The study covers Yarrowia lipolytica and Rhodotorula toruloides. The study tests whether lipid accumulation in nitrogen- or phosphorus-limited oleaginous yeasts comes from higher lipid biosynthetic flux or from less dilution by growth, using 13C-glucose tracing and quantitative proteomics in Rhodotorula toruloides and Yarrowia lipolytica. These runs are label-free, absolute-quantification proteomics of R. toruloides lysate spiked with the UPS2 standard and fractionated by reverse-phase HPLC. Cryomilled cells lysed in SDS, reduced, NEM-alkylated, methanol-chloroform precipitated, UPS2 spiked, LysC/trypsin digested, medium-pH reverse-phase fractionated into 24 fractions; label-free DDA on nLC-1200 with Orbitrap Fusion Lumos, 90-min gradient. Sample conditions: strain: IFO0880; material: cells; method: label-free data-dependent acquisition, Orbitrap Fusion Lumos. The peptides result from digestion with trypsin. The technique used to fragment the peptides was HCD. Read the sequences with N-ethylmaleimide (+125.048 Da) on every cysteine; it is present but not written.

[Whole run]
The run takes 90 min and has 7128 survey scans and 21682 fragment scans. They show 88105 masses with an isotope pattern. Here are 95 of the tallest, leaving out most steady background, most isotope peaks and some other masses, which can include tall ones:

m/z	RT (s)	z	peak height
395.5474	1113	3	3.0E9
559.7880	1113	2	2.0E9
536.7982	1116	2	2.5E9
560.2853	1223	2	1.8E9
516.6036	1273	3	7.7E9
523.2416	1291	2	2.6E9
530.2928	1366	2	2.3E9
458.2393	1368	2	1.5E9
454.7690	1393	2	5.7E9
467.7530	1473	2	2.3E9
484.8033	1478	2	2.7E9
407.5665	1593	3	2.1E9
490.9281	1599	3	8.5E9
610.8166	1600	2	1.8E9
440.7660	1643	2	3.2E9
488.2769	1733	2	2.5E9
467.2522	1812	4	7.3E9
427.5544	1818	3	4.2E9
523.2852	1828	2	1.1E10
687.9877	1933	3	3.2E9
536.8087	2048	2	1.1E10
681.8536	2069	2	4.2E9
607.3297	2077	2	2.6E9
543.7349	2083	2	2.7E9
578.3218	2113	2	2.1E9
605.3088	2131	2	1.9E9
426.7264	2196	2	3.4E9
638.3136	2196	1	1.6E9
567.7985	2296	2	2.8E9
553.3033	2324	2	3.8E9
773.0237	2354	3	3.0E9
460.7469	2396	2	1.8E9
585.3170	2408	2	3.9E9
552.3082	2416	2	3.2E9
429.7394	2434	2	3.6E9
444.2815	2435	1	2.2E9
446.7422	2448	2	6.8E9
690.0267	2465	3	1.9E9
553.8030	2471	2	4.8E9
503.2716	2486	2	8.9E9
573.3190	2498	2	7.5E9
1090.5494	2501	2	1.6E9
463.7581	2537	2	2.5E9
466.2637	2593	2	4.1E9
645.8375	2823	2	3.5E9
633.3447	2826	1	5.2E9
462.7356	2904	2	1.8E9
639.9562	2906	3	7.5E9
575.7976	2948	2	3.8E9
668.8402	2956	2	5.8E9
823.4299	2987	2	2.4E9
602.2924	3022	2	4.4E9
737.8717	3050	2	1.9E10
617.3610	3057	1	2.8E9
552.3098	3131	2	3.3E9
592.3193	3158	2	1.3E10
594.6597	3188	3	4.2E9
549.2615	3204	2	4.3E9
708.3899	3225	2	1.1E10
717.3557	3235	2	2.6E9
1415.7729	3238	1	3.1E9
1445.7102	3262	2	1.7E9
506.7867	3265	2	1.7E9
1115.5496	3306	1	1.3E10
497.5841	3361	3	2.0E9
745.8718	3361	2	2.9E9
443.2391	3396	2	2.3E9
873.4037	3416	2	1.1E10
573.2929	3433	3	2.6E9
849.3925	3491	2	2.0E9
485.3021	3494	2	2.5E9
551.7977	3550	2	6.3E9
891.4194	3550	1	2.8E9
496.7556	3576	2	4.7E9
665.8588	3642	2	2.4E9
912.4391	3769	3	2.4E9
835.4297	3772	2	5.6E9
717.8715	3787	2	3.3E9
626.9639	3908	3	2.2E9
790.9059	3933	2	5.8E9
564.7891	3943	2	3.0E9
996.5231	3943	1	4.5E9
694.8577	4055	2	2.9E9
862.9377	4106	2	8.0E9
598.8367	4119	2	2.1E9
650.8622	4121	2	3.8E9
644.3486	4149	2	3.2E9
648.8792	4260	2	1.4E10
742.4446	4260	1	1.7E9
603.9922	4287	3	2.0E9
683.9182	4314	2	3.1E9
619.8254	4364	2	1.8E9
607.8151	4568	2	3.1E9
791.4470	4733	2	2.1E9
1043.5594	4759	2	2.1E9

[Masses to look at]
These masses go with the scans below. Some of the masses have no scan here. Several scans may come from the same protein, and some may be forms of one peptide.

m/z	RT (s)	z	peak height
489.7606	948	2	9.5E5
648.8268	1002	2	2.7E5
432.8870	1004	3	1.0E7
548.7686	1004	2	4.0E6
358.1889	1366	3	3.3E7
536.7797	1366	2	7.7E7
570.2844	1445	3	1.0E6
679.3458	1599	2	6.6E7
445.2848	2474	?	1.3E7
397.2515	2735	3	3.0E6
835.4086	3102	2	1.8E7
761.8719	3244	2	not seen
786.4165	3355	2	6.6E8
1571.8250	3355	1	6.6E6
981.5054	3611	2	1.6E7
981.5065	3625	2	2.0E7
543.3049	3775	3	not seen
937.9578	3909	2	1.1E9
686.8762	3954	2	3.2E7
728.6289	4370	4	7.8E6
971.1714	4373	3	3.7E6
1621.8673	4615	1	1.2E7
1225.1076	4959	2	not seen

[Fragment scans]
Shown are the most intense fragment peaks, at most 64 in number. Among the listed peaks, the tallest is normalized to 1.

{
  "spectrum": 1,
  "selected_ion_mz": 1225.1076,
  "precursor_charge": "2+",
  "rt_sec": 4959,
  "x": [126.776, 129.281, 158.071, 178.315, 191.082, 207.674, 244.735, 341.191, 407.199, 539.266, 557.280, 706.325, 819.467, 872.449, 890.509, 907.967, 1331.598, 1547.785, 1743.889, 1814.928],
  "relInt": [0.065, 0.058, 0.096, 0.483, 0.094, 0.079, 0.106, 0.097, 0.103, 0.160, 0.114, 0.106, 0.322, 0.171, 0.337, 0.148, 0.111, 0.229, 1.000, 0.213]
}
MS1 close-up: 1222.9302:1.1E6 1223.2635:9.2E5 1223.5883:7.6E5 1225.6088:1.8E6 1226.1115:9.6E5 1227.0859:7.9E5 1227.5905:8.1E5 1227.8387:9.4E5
Peaks accounted for: y7 819.467, y8 890.509, y16 1743.889, y16^2 872.449, y17 1814.928, y17^2 907.967, b7 706.325, b13 1331.598
Proposed peptide: MTMSLAAPVGEENEVAPSLALYR
Chance of being right: 0.90
Lower-ranked matches: nothing close

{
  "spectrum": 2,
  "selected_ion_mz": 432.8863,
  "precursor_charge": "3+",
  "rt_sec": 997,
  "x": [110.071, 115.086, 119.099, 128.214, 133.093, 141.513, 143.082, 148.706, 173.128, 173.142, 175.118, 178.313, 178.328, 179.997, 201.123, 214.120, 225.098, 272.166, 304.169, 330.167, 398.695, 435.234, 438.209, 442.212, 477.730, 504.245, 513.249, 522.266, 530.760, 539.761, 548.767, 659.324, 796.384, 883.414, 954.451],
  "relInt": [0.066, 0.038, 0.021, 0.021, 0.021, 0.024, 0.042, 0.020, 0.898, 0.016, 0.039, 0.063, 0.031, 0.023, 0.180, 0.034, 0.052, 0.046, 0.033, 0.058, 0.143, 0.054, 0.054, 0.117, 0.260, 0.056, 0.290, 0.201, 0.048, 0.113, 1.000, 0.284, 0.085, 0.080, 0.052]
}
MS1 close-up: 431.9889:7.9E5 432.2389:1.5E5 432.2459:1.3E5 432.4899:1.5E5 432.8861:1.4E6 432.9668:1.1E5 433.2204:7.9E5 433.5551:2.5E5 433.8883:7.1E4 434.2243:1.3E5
Peaks accounted for: y1 175.118, y3 435.234, y4 522.266, y5 659.324, y5^2 330.167, y6 796.384, y6^2 398.695, y7 883.414, y7^2 442.212, y8 954.451, y8^2 477.730, y10^2 548.767, b2 201.123, y10-18^2 539.761, a2 173.128, internal AA-28 115.086, internal AA 143.082, internal AAA 214.120, internal SH 225.098, imm. H 110.071
Proposed peptide: SLAAASHHSYPR
Chance of being right: 0.99
Lower-ranked matches: nothing close

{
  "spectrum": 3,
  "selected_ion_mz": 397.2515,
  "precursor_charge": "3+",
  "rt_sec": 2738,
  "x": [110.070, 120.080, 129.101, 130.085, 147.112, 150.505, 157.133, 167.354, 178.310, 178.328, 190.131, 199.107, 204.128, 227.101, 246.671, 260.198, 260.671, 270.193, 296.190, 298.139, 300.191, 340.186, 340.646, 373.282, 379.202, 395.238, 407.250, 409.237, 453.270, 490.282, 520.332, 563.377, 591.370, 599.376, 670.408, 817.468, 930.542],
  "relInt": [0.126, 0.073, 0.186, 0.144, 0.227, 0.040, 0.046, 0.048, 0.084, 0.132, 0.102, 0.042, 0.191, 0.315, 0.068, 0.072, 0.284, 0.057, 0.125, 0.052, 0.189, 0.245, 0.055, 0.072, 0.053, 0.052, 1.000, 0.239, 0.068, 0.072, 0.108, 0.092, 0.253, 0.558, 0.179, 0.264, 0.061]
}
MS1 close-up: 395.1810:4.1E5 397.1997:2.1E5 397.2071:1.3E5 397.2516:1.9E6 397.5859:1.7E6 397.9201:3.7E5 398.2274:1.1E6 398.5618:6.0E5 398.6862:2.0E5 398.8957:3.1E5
Peaks accounted for: y1 147.112, y2 260.198, y3 373.282, y5 599.376, y5^2 300.191, y6 670.408, b2 270.193, b3 407.250, b3^2 204.128, b4 520.332, b4^2 260.671, b5 591.370, b5^2 296.190, b7 817.468, b7^2 409.237, b8 930.542, y1-18 129.101, y1-17 130.085, a5 563.377, internal PE-28 199.107, internal PE 227.101, internal APE 298.139, internal PEI 340.186, internal PEIL 453.270, imm. H 110.070
Proposed peptide: RIHLAPEILK
Chance of being right: 0.99
Lower-ranked matches: nothing close

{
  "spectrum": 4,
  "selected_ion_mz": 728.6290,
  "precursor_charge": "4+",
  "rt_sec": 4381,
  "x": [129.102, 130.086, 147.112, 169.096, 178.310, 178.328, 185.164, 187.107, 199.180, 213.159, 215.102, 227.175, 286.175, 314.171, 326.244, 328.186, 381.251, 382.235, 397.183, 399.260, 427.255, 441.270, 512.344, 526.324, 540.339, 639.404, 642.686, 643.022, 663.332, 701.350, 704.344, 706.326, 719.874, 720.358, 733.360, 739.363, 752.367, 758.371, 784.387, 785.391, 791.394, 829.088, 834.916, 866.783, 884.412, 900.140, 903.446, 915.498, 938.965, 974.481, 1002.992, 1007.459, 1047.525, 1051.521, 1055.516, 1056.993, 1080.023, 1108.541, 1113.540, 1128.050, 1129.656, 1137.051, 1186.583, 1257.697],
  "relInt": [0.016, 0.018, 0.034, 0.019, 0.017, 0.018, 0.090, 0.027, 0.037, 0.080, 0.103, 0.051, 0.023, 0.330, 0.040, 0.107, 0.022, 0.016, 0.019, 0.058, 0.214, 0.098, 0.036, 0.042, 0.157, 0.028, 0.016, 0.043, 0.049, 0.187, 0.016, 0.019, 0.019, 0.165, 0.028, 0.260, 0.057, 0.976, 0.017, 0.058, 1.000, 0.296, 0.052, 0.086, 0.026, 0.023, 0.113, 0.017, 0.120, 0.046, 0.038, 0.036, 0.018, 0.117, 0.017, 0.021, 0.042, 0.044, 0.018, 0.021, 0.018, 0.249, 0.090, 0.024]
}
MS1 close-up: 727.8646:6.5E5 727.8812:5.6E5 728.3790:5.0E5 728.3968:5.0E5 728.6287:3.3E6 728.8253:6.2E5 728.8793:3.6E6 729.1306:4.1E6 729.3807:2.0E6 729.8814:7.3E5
Peaks accounted for: y1 147.112, y8 884.412, y12^2 663.332, y14^2 784.387, y15^2 834.916, y16^2 903.446, y17^2 938.965, y18^2 974.481, y19^2 1002.992, y20^2 1051.521, y20^3 701.350, y21^2 1080.023, y21^3 720.358, y22^2 1108.541, y22^3 739.363, y23^2 1137.051, y23^3 758.371, y24^2 1186.583, y24^3 791.394, y25^3 829.088, y26^3 866.783, b2 215.102, b3 314.171, b4 427.255, b5 540.339, b6 639.404, y1-18 129.102, y1-17 130.086, y23-18^2 1128.050, a2 187.107, a3 286.175, a4 399.260, a5 512.344, internal VL-28 185.164, internal LI-28 199.180, internal VL 213.159, internal LI 227.175, internal VLI 326.244, internal DVL 328.186, internal DVLI 441.270
Proposed peptide: VDVLIVGGGPGAAHTIEGLRDEGYMGSIK
Chance of being right: 0.99
Lower-ranked matches: nothing close

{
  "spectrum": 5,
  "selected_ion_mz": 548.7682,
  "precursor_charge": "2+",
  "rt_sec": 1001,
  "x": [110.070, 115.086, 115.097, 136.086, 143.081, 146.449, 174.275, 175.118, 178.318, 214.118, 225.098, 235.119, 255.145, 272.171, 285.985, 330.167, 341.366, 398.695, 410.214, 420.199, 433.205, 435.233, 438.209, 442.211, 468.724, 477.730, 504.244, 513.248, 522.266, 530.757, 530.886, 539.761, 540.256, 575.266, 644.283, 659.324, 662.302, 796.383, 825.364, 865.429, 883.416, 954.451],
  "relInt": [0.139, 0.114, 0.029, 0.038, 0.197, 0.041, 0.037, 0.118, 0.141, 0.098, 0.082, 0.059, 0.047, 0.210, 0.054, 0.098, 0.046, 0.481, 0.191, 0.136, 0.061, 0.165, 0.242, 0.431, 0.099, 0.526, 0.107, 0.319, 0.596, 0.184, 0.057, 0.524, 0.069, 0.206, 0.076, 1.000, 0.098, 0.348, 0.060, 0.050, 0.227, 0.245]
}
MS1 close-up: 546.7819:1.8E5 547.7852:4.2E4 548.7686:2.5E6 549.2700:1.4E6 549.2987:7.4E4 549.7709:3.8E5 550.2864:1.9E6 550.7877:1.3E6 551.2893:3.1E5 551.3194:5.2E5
Relative to scan 2, the neutral mass is about 200.12 Da lighter. The two peak together, so the shorter may have broken off the longer in the ion source. The peaks in common include that scan's y5, y5^2, y6, y6^2, y7, y7^2, y8 and y8^2.
Peaks accounted for: y1 175.118, y2 272.171, y3 435.233, y4 522.266, y5 659.324, y5^2 330.167, y6 796.383, y6^2 398.695, y7 883.416, y7^2 442.211, y8 954.451, y8^2 477.730, y9^2 513.248, b2 143.081, b3 214.118, b5 438.209, b6 575.266, b7 662.302, b8 825.364, y2-17 255.145, y7-18^2 433.205, y8-18^2 468.724, y9-18^2 504.244, b5-18 420.199, b7-18 644.283, a2 115.086, a5 410.214, p-18^2 539.761, p-17^2 540.256, internal SH 225.098, imm. H 110.070
Proposed peptide: AAASHHSYPR
Chance of being right: 0.99
Lower-ranked matches: nothing close

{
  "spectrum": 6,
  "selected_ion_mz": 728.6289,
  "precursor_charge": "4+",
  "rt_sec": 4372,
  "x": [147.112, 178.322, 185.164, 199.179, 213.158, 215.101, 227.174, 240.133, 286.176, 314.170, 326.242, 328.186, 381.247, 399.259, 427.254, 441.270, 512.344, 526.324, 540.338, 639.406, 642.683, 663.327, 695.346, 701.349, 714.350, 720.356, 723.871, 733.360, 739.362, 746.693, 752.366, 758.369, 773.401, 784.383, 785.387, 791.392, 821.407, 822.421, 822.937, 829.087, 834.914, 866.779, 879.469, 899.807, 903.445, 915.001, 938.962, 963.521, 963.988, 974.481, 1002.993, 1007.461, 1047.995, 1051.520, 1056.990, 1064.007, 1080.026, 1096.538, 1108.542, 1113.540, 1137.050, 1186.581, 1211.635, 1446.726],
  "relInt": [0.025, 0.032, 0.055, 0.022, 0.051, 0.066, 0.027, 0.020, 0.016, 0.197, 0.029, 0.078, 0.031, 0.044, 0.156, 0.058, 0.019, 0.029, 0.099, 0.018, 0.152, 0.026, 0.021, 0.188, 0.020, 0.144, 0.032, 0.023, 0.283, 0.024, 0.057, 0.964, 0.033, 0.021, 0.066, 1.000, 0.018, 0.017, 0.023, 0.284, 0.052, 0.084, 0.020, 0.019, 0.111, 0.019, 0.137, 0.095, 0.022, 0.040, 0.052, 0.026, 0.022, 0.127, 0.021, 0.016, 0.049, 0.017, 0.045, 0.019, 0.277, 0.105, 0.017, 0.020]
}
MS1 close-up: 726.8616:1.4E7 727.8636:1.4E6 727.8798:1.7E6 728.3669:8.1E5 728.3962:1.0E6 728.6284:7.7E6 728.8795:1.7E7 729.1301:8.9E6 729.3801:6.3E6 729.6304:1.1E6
Same precursor as scan 4 and at about the same time. Shared peaks include that scan's y22^2, y22^3, y23^2, y23^3, y24^2, y24^3, y25^3 and y26^3.
Peaks accounted for: y1 147.112, y12^2 663.327, y14^2 784.383, y15^2 834.914, y16^2 903.445, y17^2 938.962, y18^2 974.481, y19^2 1002.993, y20^2 1051.520, y20^3 701.349, y21^2 1080.026, y21^3 720.356, y22^2 1108.542, y22^3 739.362, y23^2 1137.050, y23^3 758.369, y24^2 1186.581, y24^3 791.392, y25^3 829.087, y26^3 866.779, y27^3 899.807, b2 215.101, b3 314.170, b4 427.254, b5 540.338, b6 639.406, a3 286.176, a4 399.259, a5 512.344, internal VL-28 185.164, internal LI-28 199.179, internal VL 213.158, internal LI 227.174, internal VLI 326.242, internal DVL 328.186, internal DVLI 441.270
Proposed peptide: VDVLIVGGGPGAAHTIEGLRDEGYMGSIK
Chance of being right: 0.99
Lower-ranked matches: nothing close

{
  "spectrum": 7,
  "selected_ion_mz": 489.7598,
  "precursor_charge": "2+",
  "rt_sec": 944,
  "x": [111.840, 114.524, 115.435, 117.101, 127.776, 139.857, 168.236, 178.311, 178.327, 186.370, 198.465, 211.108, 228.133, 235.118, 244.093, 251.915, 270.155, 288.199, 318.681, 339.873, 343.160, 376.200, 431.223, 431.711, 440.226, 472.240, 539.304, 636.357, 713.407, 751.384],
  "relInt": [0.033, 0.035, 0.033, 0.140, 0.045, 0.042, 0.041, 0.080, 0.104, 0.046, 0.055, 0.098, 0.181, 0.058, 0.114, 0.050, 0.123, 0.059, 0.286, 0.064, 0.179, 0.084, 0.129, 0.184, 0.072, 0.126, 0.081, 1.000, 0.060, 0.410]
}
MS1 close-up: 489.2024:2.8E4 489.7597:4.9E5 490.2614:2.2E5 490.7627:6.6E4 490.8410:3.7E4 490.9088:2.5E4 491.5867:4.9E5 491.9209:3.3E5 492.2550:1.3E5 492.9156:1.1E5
Peaks accounted for: y2 288.199, y4 539.304, y4^2 270.155, y5 636.357, y5^2 318.681, y6 751.384, y6^2 376.200, y7^2 440.226, b2 228.133, b3 343.160, y7-18^2 431.223, y7-17^2 431.711, b2-17 211.108, internal PH 235.118, internal QD 244.093
Proposed peptide: VQDPHNLR
Chance of being right: 0.98
Lower-ranked matches: nothing close

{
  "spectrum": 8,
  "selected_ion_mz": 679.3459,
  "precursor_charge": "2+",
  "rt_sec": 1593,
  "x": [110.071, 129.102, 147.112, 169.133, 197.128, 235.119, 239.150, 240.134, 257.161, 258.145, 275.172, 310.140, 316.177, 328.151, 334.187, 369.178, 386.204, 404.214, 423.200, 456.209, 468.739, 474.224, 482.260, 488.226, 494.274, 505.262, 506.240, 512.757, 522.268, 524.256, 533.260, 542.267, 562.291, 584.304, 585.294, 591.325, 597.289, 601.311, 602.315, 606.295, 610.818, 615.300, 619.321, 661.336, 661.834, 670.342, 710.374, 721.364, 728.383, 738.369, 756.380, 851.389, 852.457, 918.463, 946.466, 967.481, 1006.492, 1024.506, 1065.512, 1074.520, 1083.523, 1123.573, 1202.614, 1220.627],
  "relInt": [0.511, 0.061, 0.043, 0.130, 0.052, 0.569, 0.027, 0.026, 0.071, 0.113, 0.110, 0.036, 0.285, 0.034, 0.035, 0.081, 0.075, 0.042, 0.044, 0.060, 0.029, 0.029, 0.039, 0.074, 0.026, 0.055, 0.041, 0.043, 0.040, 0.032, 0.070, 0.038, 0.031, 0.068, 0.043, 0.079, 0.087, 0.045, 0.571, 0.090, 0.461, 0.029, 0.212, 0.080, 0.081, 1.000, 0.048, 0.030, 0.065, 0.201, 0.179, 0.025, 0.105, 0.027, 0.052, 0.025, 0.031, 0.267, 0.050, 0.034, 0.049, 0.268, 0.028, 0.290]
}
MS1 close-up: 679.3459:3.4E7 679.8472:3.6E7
Peaks accounted for: none made
Proposed peptide: not identified

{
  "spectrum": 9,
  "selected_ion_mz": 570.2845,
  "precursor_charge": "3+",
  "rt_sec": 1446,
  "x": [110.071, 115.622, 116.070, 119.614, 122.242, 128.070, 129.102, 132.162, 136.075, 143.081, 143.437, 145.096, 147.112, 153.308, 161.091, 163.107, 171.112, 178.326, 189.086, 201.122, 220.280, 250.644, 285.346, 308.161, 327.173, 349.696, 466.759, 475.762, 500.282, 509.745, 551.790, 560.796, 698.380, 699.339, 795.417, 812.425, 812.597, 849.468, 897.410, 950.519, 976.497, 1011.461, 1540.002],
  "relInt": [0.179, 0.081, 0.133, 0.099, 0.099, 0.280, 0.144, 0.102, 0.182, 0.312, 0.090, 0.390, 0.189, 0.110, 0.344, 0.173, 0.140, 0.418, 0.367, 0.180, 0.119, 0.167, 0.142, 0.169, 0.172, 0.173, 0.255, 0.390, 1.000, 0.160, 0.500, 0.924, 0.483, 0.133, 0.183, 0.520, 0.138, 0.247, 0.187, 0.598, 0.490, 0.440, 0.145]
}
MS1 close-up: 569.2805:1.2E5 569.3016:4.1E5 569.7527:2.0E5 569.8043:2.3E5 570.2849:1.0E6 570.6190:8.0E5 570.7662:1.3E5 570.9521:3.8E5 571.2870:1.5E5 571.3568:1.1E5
Peaks accounted for: y1 147.112, y5 500.282, y5^2 250.644, y7 698.380, y7^2 349.696, y8 812.425, b2 189.086, b8 897.410, b9 1011.461, y1-18 129.102, a2 161.091, imm. H 110.071
Proposed peptide: TSTWHQGVNPTPAGQK
Chance of being right: 0.90
Lower-ranked matches: nothing close

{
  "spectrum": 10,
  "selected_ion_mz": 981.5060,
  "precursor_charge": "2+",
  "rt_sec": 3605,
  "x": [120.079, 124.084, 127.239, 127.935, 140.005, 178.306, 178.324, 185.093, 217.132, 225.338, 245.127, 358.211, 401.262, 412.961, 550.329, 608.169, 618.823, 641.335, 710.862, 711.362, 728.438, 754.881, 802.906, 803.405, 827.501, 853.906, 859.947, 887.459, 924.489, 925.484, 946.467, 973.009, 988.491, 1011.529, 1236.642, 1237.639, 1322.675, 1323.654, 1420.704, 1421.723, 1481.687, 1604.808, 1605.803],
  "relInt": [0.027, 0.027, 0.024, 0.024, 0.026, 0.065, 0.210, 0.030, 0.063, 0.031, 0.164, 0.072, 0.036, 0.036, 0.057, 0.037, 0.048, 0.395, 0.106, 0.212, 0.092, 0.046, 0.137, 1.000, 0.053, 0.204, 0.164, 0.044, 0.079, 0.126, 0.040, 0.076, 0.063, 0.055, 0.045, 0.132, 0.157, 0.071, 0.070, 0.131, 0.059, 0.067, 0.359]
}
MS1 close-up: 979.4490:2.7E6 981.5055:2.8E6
Peaks accounted for: y7 641.335, y10 924.489, y11 1011.529, y13 1236.642, y13^2 618.823, y14 1323.654, y15 1420.704, y15^2 710.862, y17 1604.808, y17^2 802.906, b2 245.127, b3 358.211, a2 217.132, p-17^2 973.009, imm. F 120.079
Proposed peptide: FPIPSPSPQSPSVPPSAGGR
Chance of being right: 0.90
Lower-ranked matches: nothing close

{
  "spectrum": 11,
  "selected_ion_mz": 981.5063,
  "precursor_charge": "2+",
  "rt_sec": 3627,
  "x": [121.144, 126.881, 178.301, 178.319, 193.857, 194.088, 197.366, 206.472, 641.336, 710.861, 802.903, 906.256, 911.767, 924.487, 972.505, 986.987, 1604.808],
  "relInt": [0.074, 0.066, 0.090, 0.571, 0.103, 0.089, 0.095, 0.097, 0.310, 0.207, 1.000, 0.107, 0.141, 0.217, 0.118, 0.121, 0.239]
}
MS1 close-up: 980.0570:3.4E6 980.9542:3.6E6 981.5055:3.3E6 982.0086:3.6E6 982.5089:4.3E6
The same precursor as scan 10 and at about the same time. The peaks in common include that scan's y7, y10, y15^2, y17 and y17^2.
Peaks accounted for: y7 641.336, y10 924.487, y15^2 710.861, y17 1604.808, y17^2 802.903, p-18^2 972.505
Proposed peptide: FPIPSPSPQSPSVPPSAGGR
Chance of being right: 0.60
Lower-ranked matches: nothing close

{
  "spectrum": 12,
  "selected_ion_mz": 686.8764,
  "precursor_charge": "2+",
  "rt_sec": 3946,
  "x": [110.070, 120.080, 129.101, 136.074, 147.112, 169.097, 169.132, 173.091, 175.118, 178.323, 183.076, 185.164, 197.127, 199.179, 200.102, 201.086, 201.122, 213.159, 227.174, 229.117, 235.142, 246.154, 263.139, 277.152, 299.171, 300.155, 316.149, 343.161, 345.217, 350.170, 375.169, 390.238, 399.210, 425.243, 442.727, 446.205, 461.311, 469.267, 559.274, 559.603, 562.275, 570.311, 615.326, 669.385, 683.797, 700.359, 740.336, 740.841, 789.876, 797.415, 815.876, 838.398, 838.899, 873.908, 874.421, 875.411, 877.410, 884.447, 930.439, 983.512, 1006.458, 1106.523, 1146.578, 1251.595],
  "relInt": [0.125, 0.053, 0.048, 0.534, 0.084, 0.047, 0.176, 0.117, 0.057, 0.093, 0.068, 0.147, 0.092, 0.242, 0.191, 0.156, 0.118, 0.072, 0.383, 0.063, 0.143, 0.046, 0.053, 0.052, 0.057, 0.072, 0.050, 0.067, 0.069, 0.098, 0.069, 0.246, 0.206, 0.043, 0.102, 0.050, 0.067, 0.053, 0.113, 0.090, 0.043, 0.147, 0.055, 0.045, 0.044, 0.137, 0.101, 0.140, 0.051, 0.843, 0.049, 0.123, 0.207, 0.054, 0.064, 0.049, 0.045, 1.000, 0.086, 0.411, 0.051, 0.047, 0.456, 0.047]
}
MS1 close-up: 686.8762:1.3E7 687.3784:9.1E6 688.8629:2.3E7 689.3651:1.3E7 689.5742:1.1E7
Peaks accounted for: y1 175.118, y2 246.154, y6 700.359, y7 797.415, y7^2 399.210, y8 884.447, y8^2 442.727, y9 983.512, y10 1146.578, b2 227.174, b3 390.238, a2 199.179, internal EA-28 173.091, internal EA-18 183.076, internal EA 201.086, internal DL-28 201.122, internal DL 229.117, internal YV-28 235.142, internal YV 263.139, internal LY 277.152, internal YVS 350.170, imm. Y 136.074
Proposed peptide: ILYVSPPDLEAR
Chance of being right: 0.99
Lower-ranked matches: nothing close

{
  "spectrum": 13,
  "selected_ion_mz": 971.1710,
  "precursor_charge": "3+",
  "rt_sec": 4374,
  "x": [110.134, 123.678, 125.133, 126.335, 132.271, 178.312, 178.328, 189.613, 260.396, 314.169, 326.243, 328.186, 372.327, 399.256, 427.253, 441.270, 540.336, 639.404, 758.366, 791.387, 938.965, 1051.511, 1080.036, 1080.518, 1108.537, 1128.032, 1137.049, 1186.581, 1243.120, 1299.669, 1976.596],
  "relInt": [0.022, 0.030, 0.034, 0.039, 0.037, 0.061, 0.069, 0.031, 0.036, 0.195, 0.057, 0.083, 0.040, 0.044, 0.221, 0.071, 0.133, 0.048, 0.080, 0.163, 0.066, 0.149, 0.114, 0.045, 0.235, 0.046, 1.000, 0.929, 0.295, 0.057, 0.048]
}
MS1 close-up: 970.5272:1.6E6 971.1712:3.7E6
The same neutral mass as scan 4, at another charge and at about the same time. Recurring here: scan 4's b5, b6, y17^2, y20^2, y21^2, y22^2, y23^2 and y24^2.
Peaks accounted for: y17^2 938.965, y20^2 1051.511, y21^2 1080.036, y22^2 1108.537, y23^2 1137.049, y24^2 1186.581, y25^2 1243.120, y26^2 1299.669, b3 314.169, b4 427.253, b5 540.336, b6 639.404, y23-18^2 1128.032, a4 399.256, internal VLI 326.243, internal DVL 328.186, internal DVLI 441.270
Proposed peptide: VDVLIVGGGPGAAHTIEGLRDEGYMGSIK
Chance of being right: 0.90
Lower-ranked matches: nothing close

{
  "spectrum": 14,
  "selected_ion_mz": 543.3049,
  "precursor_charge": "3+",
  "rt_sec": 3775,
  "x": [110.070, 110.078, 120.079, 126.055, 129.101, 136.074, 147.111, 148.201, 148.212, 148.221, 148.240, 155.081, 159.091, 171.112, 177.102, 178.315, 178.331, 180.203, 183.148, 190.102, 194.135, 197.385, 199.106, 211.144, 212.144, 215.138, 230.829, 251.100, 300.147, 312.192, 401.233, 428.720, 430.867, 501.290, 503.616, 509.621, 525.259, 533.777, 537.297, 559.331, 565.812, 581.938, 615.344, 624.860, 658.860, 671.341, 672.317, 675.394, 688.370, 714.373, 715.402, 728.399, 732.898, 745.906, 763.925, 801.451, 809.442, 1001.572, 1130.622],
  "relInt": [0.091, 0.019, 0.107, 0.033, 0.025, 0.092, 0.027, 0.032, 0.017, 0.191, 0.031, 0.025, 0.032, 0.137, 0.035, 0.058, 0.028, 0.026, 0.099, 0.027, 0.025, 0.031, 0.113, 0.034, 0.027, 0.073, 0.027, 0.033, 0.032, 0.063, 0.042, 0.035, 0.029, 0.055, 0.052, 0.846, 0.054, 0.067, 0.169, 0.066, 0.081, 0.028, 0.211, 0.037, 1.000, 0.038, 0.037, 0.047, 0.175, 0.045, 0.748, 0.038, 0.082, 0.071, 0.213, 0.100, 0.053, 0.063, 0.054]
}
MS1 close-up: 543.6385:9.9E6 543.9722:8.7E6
Peaks accounted for: y1 147.111, y4 559.331, y5 688.370, y6 801.451, y6^2 401.233, y8 1001.572, y8^2 501.290, y9 1130.622, y9^2 565.812, y10^2 615.344, y11^2 658.860, y12^2 715.402, y13^2 763.925, y13^3 509.621, b2 199.106, b3 312.192, b7 714.373, y1-18 129.101, y5-17 671.341, b8-18 809.442, b13-17^2 732.898, a2 171.112, p-18^3 537.297, internal PL-28 183.148, internal PL 211.144
Proposed peptide: TPLSVESLLEQQRK
Chance of being right: 0.99
Lower-ranked matches: nothing close

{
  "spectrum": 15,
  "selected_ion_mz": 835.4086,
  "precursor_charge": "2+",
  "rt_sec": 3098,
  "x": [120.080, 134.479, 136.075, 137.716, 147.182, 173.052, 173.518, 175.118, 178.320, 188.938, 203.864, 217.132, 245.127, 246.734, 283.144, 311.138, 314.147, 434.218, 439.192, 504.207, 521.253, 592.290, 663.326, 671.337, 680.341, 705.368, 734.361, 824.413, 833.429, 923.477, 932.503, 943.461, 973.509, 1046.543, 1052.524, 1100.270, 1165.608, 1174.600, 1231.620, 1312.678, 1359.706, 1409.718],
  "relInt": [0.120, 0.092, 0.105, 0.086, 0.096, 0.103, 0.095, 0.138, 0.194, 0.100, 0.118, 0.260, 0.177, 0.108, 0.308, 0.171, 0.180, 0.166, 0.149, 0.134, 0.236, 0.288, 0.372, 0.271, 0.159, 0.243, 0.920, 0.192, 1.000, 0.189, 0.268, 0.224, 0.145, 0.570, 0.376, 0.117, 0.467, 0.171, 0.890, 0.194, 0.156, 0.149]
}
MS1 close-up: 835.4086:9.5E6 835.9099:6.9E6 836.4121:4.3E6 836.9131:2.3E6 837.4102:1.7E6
Peaks accounted for: y1 175.118, y3 434.218, y4 521.253, y5 592.290, y6 663.326, y7 734.361, y8 833.429, y9 932.503, y10 1046.543, y11 1174.600, y12 1231.620, y13 1359.706, y13^2 680.341, b2 311.138, b3 439.192, y13-18^2 671.337, a2 283.144, internal QGQ 314.147, imm. F 120.080, imm. Y 136.075
Proposed peptide: YFQGQNVVAAASMQR
Chance of being right: 0.99
Lower-ranked matches: nothing close

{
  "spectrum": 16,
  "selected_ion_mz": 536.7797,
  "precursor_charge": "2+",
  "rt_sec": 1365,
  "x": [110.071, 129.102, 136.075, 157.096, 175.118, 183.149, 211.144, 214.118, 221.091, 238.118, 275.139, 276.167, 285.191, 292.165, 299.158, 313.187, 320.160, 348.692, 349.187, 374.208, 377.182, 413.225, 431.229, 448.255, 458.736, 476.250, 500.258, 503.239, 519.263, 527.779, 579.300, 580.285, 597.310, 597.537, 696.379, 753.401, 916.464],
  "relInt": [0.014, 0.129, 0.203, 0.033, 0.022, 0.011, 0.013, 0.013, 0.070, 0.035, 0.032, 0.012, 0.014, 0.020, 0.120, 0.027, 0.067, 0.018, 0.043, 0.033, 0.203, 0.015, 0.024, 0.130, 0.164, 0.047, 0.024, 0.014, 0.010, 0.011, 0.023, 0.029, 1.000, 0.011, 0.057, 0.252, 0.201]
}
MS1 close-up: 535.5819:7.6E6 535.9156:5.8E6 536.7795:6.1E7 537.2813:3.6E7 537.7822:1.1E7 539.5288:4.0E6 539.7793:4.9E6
Peaks accounted for: y1 175.118, y2 276.167, y3 413.225, y4 500.258, y5 597.310, y5^2 299.158, y6 696.379, y6^2 348.692, y7 753.401, y8 916.464, y8^2 458.736, b2 157.096, b3 320.160, b4 377.182, b5 476.250, y5-18 579.300, y5-17 580.285, a2 129.102, a3 292.165, a4 349.187, a5 448.255, p-18^2 527.779, internal YG 221.091, imm. H 110.071, imm. Y 136.075
Proposed peptide: GVYGVPSHTR
Chance of being right: 0.99
Lower-ranked matches: nothing close

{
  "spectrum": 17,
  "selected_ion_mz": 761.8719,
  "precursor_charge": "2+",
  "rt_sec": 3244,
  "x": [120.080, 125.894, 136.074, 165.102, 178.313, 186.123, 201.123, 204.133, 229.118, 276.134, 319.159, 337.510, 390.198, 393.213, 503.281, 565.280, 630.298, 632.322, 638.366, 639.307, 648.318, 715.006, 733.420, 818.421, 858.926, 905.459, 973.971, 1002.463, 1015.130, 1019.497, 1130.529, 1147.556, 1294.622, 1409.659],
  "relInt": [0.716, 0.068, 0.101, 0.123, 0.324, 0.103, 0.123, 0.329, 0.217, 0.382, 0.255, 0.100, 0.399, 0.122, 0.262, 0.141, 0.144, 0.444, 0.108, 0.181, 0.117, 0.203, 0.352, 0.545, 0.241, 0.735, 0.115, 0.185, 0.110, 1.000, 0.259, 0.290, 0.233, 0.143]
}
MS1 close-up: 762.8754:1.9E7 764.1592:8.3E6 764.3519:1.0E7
Peaks accounted for: y2 204.133, y3 319.159, y4 390.198, y5 503.281, y6 632.322, y8 818.421, y9 905.459, y10 1019.497, y11 1147.556, y12 1294.622, y13 1409.659, b2 229.118, y2-18 186.123, y11-17 1130.529, y11-18^2 565.280, y12-17^2 639.307, a2 201.123, internal FQ 276.134, imm. F 120.080
Proposed peptide: LDFQNSSVELADGK
Chance of being right: 0.99
Lower-ranked matches: nothing close

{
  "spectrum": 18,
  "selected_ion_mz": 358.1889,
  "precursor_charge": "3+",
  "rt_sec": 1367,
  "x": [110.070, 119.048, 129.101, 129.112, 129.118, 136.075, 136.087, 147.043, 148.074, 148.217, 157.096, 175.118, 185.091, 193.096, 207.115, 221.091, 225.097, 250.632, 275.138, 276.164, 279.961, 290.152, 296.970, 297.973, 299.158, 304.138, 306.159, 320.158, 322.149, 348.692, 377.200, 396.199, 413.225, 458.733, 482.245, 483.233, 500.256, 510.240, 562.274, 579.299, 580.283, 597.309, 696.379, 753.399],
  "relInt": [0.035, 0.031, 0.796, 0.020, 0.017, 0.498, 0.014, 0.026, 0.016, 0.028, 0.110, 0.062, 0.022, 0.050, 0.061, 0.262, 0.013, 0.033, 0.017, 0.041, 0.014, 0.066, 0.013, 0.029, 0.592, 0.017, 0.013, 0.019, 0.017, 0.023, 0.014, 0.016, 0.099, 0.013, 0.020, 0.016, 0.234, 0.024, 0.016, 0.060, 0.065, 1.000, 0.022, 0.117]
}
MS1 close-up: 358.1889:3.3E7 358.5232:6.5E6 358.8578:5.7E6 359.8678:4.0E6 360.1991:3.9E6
The same neutral mass as scan 16, at another charge and at about the same time. Recurring here: that scan's y3, y4, y5, y5^2, y6, y6^2, y7 and y8^2.
Peaks accounted for: y1 175.118, y2 276.164, y3 413.225, y3^2 207.115, y4 500.256, y4^2 250.632, y5 597.309, y5^2 299.158, y6 696.379, y6^2 348.692, y7 753.399, y7^2 377.200, y8^2 458.733, y8^3 306.159, b2 157.096, b3 320.158, y3-17 396.199, y4-18 482.245, y4-17 483.233, y5-18 579.299, y5-17 580.283, y5-18^2 290.152, a2 129.101, internal PS 185.091, internal YG-28 193.096, internal YG 221.091, internal SH 225.097, internal PSH-18 304.138, internal PSH 322.149, imm. H 110.070, imm. R 129.112, imm. Y 136.075
Proposed peptide: GVYGVPSHTR
Chance of being right: 0.99
Lower-ranked matches: nothing close

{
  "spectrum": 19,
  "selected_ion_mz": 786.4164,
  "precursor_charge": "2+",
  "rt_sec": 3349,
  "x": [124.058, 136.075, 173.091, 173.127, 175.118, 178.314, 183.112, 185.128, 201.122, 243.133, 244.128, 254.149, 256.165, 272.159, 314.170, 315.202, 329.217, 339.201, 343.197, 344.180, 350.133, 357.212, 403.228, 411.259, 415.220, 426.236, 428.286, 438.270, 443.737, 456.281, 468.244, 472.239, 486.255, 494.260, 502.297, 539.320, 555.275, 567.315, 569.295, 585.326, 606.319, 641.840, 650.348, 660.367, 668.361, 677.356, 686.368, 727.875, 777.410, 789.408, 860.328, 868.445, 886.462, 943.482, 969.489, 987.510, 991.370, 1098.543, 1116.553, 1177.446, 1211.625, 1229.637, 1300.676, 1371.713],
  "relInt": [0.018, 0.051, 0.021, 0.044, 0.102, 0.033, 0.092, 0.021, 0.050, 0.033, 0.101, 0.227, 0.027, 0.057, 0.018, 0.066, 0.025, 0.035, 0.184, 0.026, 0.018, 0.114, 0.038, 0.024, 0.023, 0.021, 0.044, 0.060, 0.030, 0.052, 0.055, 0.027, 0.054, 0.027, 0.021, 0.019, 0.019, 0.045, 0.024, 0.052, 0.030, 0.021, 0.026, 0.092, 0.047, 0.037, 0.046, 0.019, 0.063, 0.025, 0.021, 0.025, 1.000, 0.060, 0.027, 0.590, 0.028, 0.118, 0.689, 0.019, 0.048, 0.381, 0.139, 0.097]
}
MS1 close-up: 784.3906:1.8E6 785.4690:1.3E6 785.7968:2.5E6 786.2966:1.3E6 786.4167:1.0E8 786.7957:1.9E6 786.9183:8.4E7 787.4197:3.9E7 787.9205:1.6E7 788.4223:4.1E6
Peaks accounted for: y1 175.118, y3 403.228, y4 502.297, y6 660.367, y7 789.408, y8 886.462, y8^2 443.737, y9 987.510, y9^2 494.260, y10 1116.553, y11 1229.637, y12 1300.676, y13 1371.713, b2 201.122, b3 272.159, b4 343.197, b5 456.281, b6 585.326, b7 686.368, b10 969.489, y8-18 868.445, y10-18 1098.543, y11-18 1211.625, y11-18^2 606.319, y12-18^2 641.840, y13-18^2 677.356, y14-18^2 727.875, b2-18 183.112, b3-18 254.149, b5-18 438.270, b6-18 567.315, b7-18 668.361, a2 173.127, a4 315.202, a5 428.286, p-18^2 777.410, internal TA 173.091, internal AL 185.128, internal LE 243.133, internal TAA 244.128, internal AAL 256.165, internal ALE 314.170, internal LET 344.180, internal TAAL 357.212, internal ALET 415.220
Proposed peptide: VTAALETPEGTVLDR
Chance of being right: 0.99
Lower-ranked matches: nothing close

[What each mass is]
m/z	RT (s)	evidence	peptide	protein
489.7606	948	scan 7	VQDPHNLR	Putative mitochondrion protein (A0A2T0A778)
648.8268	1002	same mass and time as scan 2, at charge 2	SLAAASHHSYPR	Transmembrane adaptor Erv26-domain containing protein (A0A2T0AHF7)
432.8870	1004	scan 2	SLAAASHHSYPR	Transmembrane adaptor Erv26-domain containing protein (A0A2T0AHF7)
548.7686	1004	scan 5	AAASHHSYPR	Transmembrane adaptor Erv26-domain containing protein (A0A2T0AHF7)
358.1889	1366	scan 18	GVYGVPSHTR	BY PROTMAP: gi|472587604|gb|EMS25100.1| mRNA processing-related protein [Rhodosporidium toruloides NP11] gi|647398653|emb|CDR42756.1| RHTO0S07e03796g1_1 [Rhodosporidium toruloides] (A0A0K3CDQ3)
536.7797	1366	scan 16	GVYGVPSHTR	BY PROTMAP: gi|472587604|gb|EMS25100.1| mRNA processing-related protein [Rhodosporidium toruloides NP11] gi|647398653|emb|CDR42756.1| RHTO0S07e03796g1_1 [Rhodosporidium toruloides] (A0A0K3CDQ3)
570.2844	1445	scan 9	TSTWHQGVNPTPAGQK	Carbohydrate-binding module family 13 protein (A0A0K3CJL6)
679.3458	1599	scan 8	unknown	-
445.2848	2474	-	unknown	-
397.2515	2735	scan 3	RIHLAPEILK	P-loop containing nucleoside triphosphate hydrolase protein (A0A0K3CC16)
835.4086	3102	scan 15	YFQGQNVVAAASMQR	FGENESH: predicted gene_12.71 protein (A0A0K3CNK4)
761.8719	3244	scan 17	LDFQNSSVELADGK	FGENESH: predicted gene_12.71 protein (A0A0K3CNK4)
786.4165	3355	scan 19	VTAALETPEGTVLDR	Putative mitochondrion protein (A0A2T0A778)
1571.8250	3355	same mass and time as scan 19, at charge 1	VTAALETPEGTVLDR	Putative mitochondrion protein (A0A2T0A778)
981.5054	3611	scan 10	FPIPSPSPQSPSVPPSAGGR	Transmembrane adaptor Erv26-domain containing protein (A0A2T0AHF7)
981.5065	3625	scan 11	FPIPSPSPQSPSVPPSAGGR (uncertain)	Transmembrane adaptor Erv26-domain containing protein (A0A2T0AHF7), if the peptide is right
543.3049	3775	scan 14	TPLSVESLLEQQRK	RNA helicase (A0A0K3C877)
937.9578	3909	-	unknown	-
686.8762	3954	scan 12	ILYVSPPDLEAR	P-loop containing nucleoside triphosphate hydrolase protein (A0A0K3CC16)
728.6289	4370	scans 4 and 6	VDVLIVGGGPGAAHTIEGLRDEGYMGSIK	FGENESH: predicted gene_12.71 protein (A0A0K3CNK4)
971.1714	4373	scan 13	VDVLIVGGGPGAAHTIEGLRDEGYMGSIK	FGENESH: predicted gene_12.71 protein (A0A0K3CNK4)
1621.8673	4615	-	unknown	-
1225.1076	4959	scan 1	MTMSLAAPVGEENEVAPSLALYR	RNA helicase (A0A0K3C877)

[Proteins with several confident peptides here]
- Scans 1 and 14: 2 peptides of RNA helicase (FGENESH: predicted gene_1.663, A0A0K3C877). These scans cover residues 6-19 and 661-683 of its 903 residues.
- Scans 2, 5 and 10: 3 peptides of Transmembrane adaptor Erv26-domain containing protein (AAT19DRAFT_8511, A0A2T0AHF7). These scans cover residues 121-132 and 389-408 of its 494 residues. Scan 11 may belong here too.
- Scans 3 and 12: 2 peptides of P-loop containing nucleoside triphosphate hydrolase protein (FGENESH: predicted gene_1.562, A0A0K3CC16). These scans cover residues 50-59 and 739-750 of its 841 residues.
- Scans 4, 6, 13, 15 and 17: 3 peptides of FGENESH: predicted gene_12.71 protein (FGENESH: predicted gene_12.71, A0A0K3CNK4). These scans cover residues 186-214, 264-277 and 554-568 of its 594 residues.
- Scans 7 and 19: 2 peptides of Putative mitochondrion protein (AAT19DRAFT_15424, A0A2T0A778). These scans cover residues 135-142 and 200-214 of its 232 residues.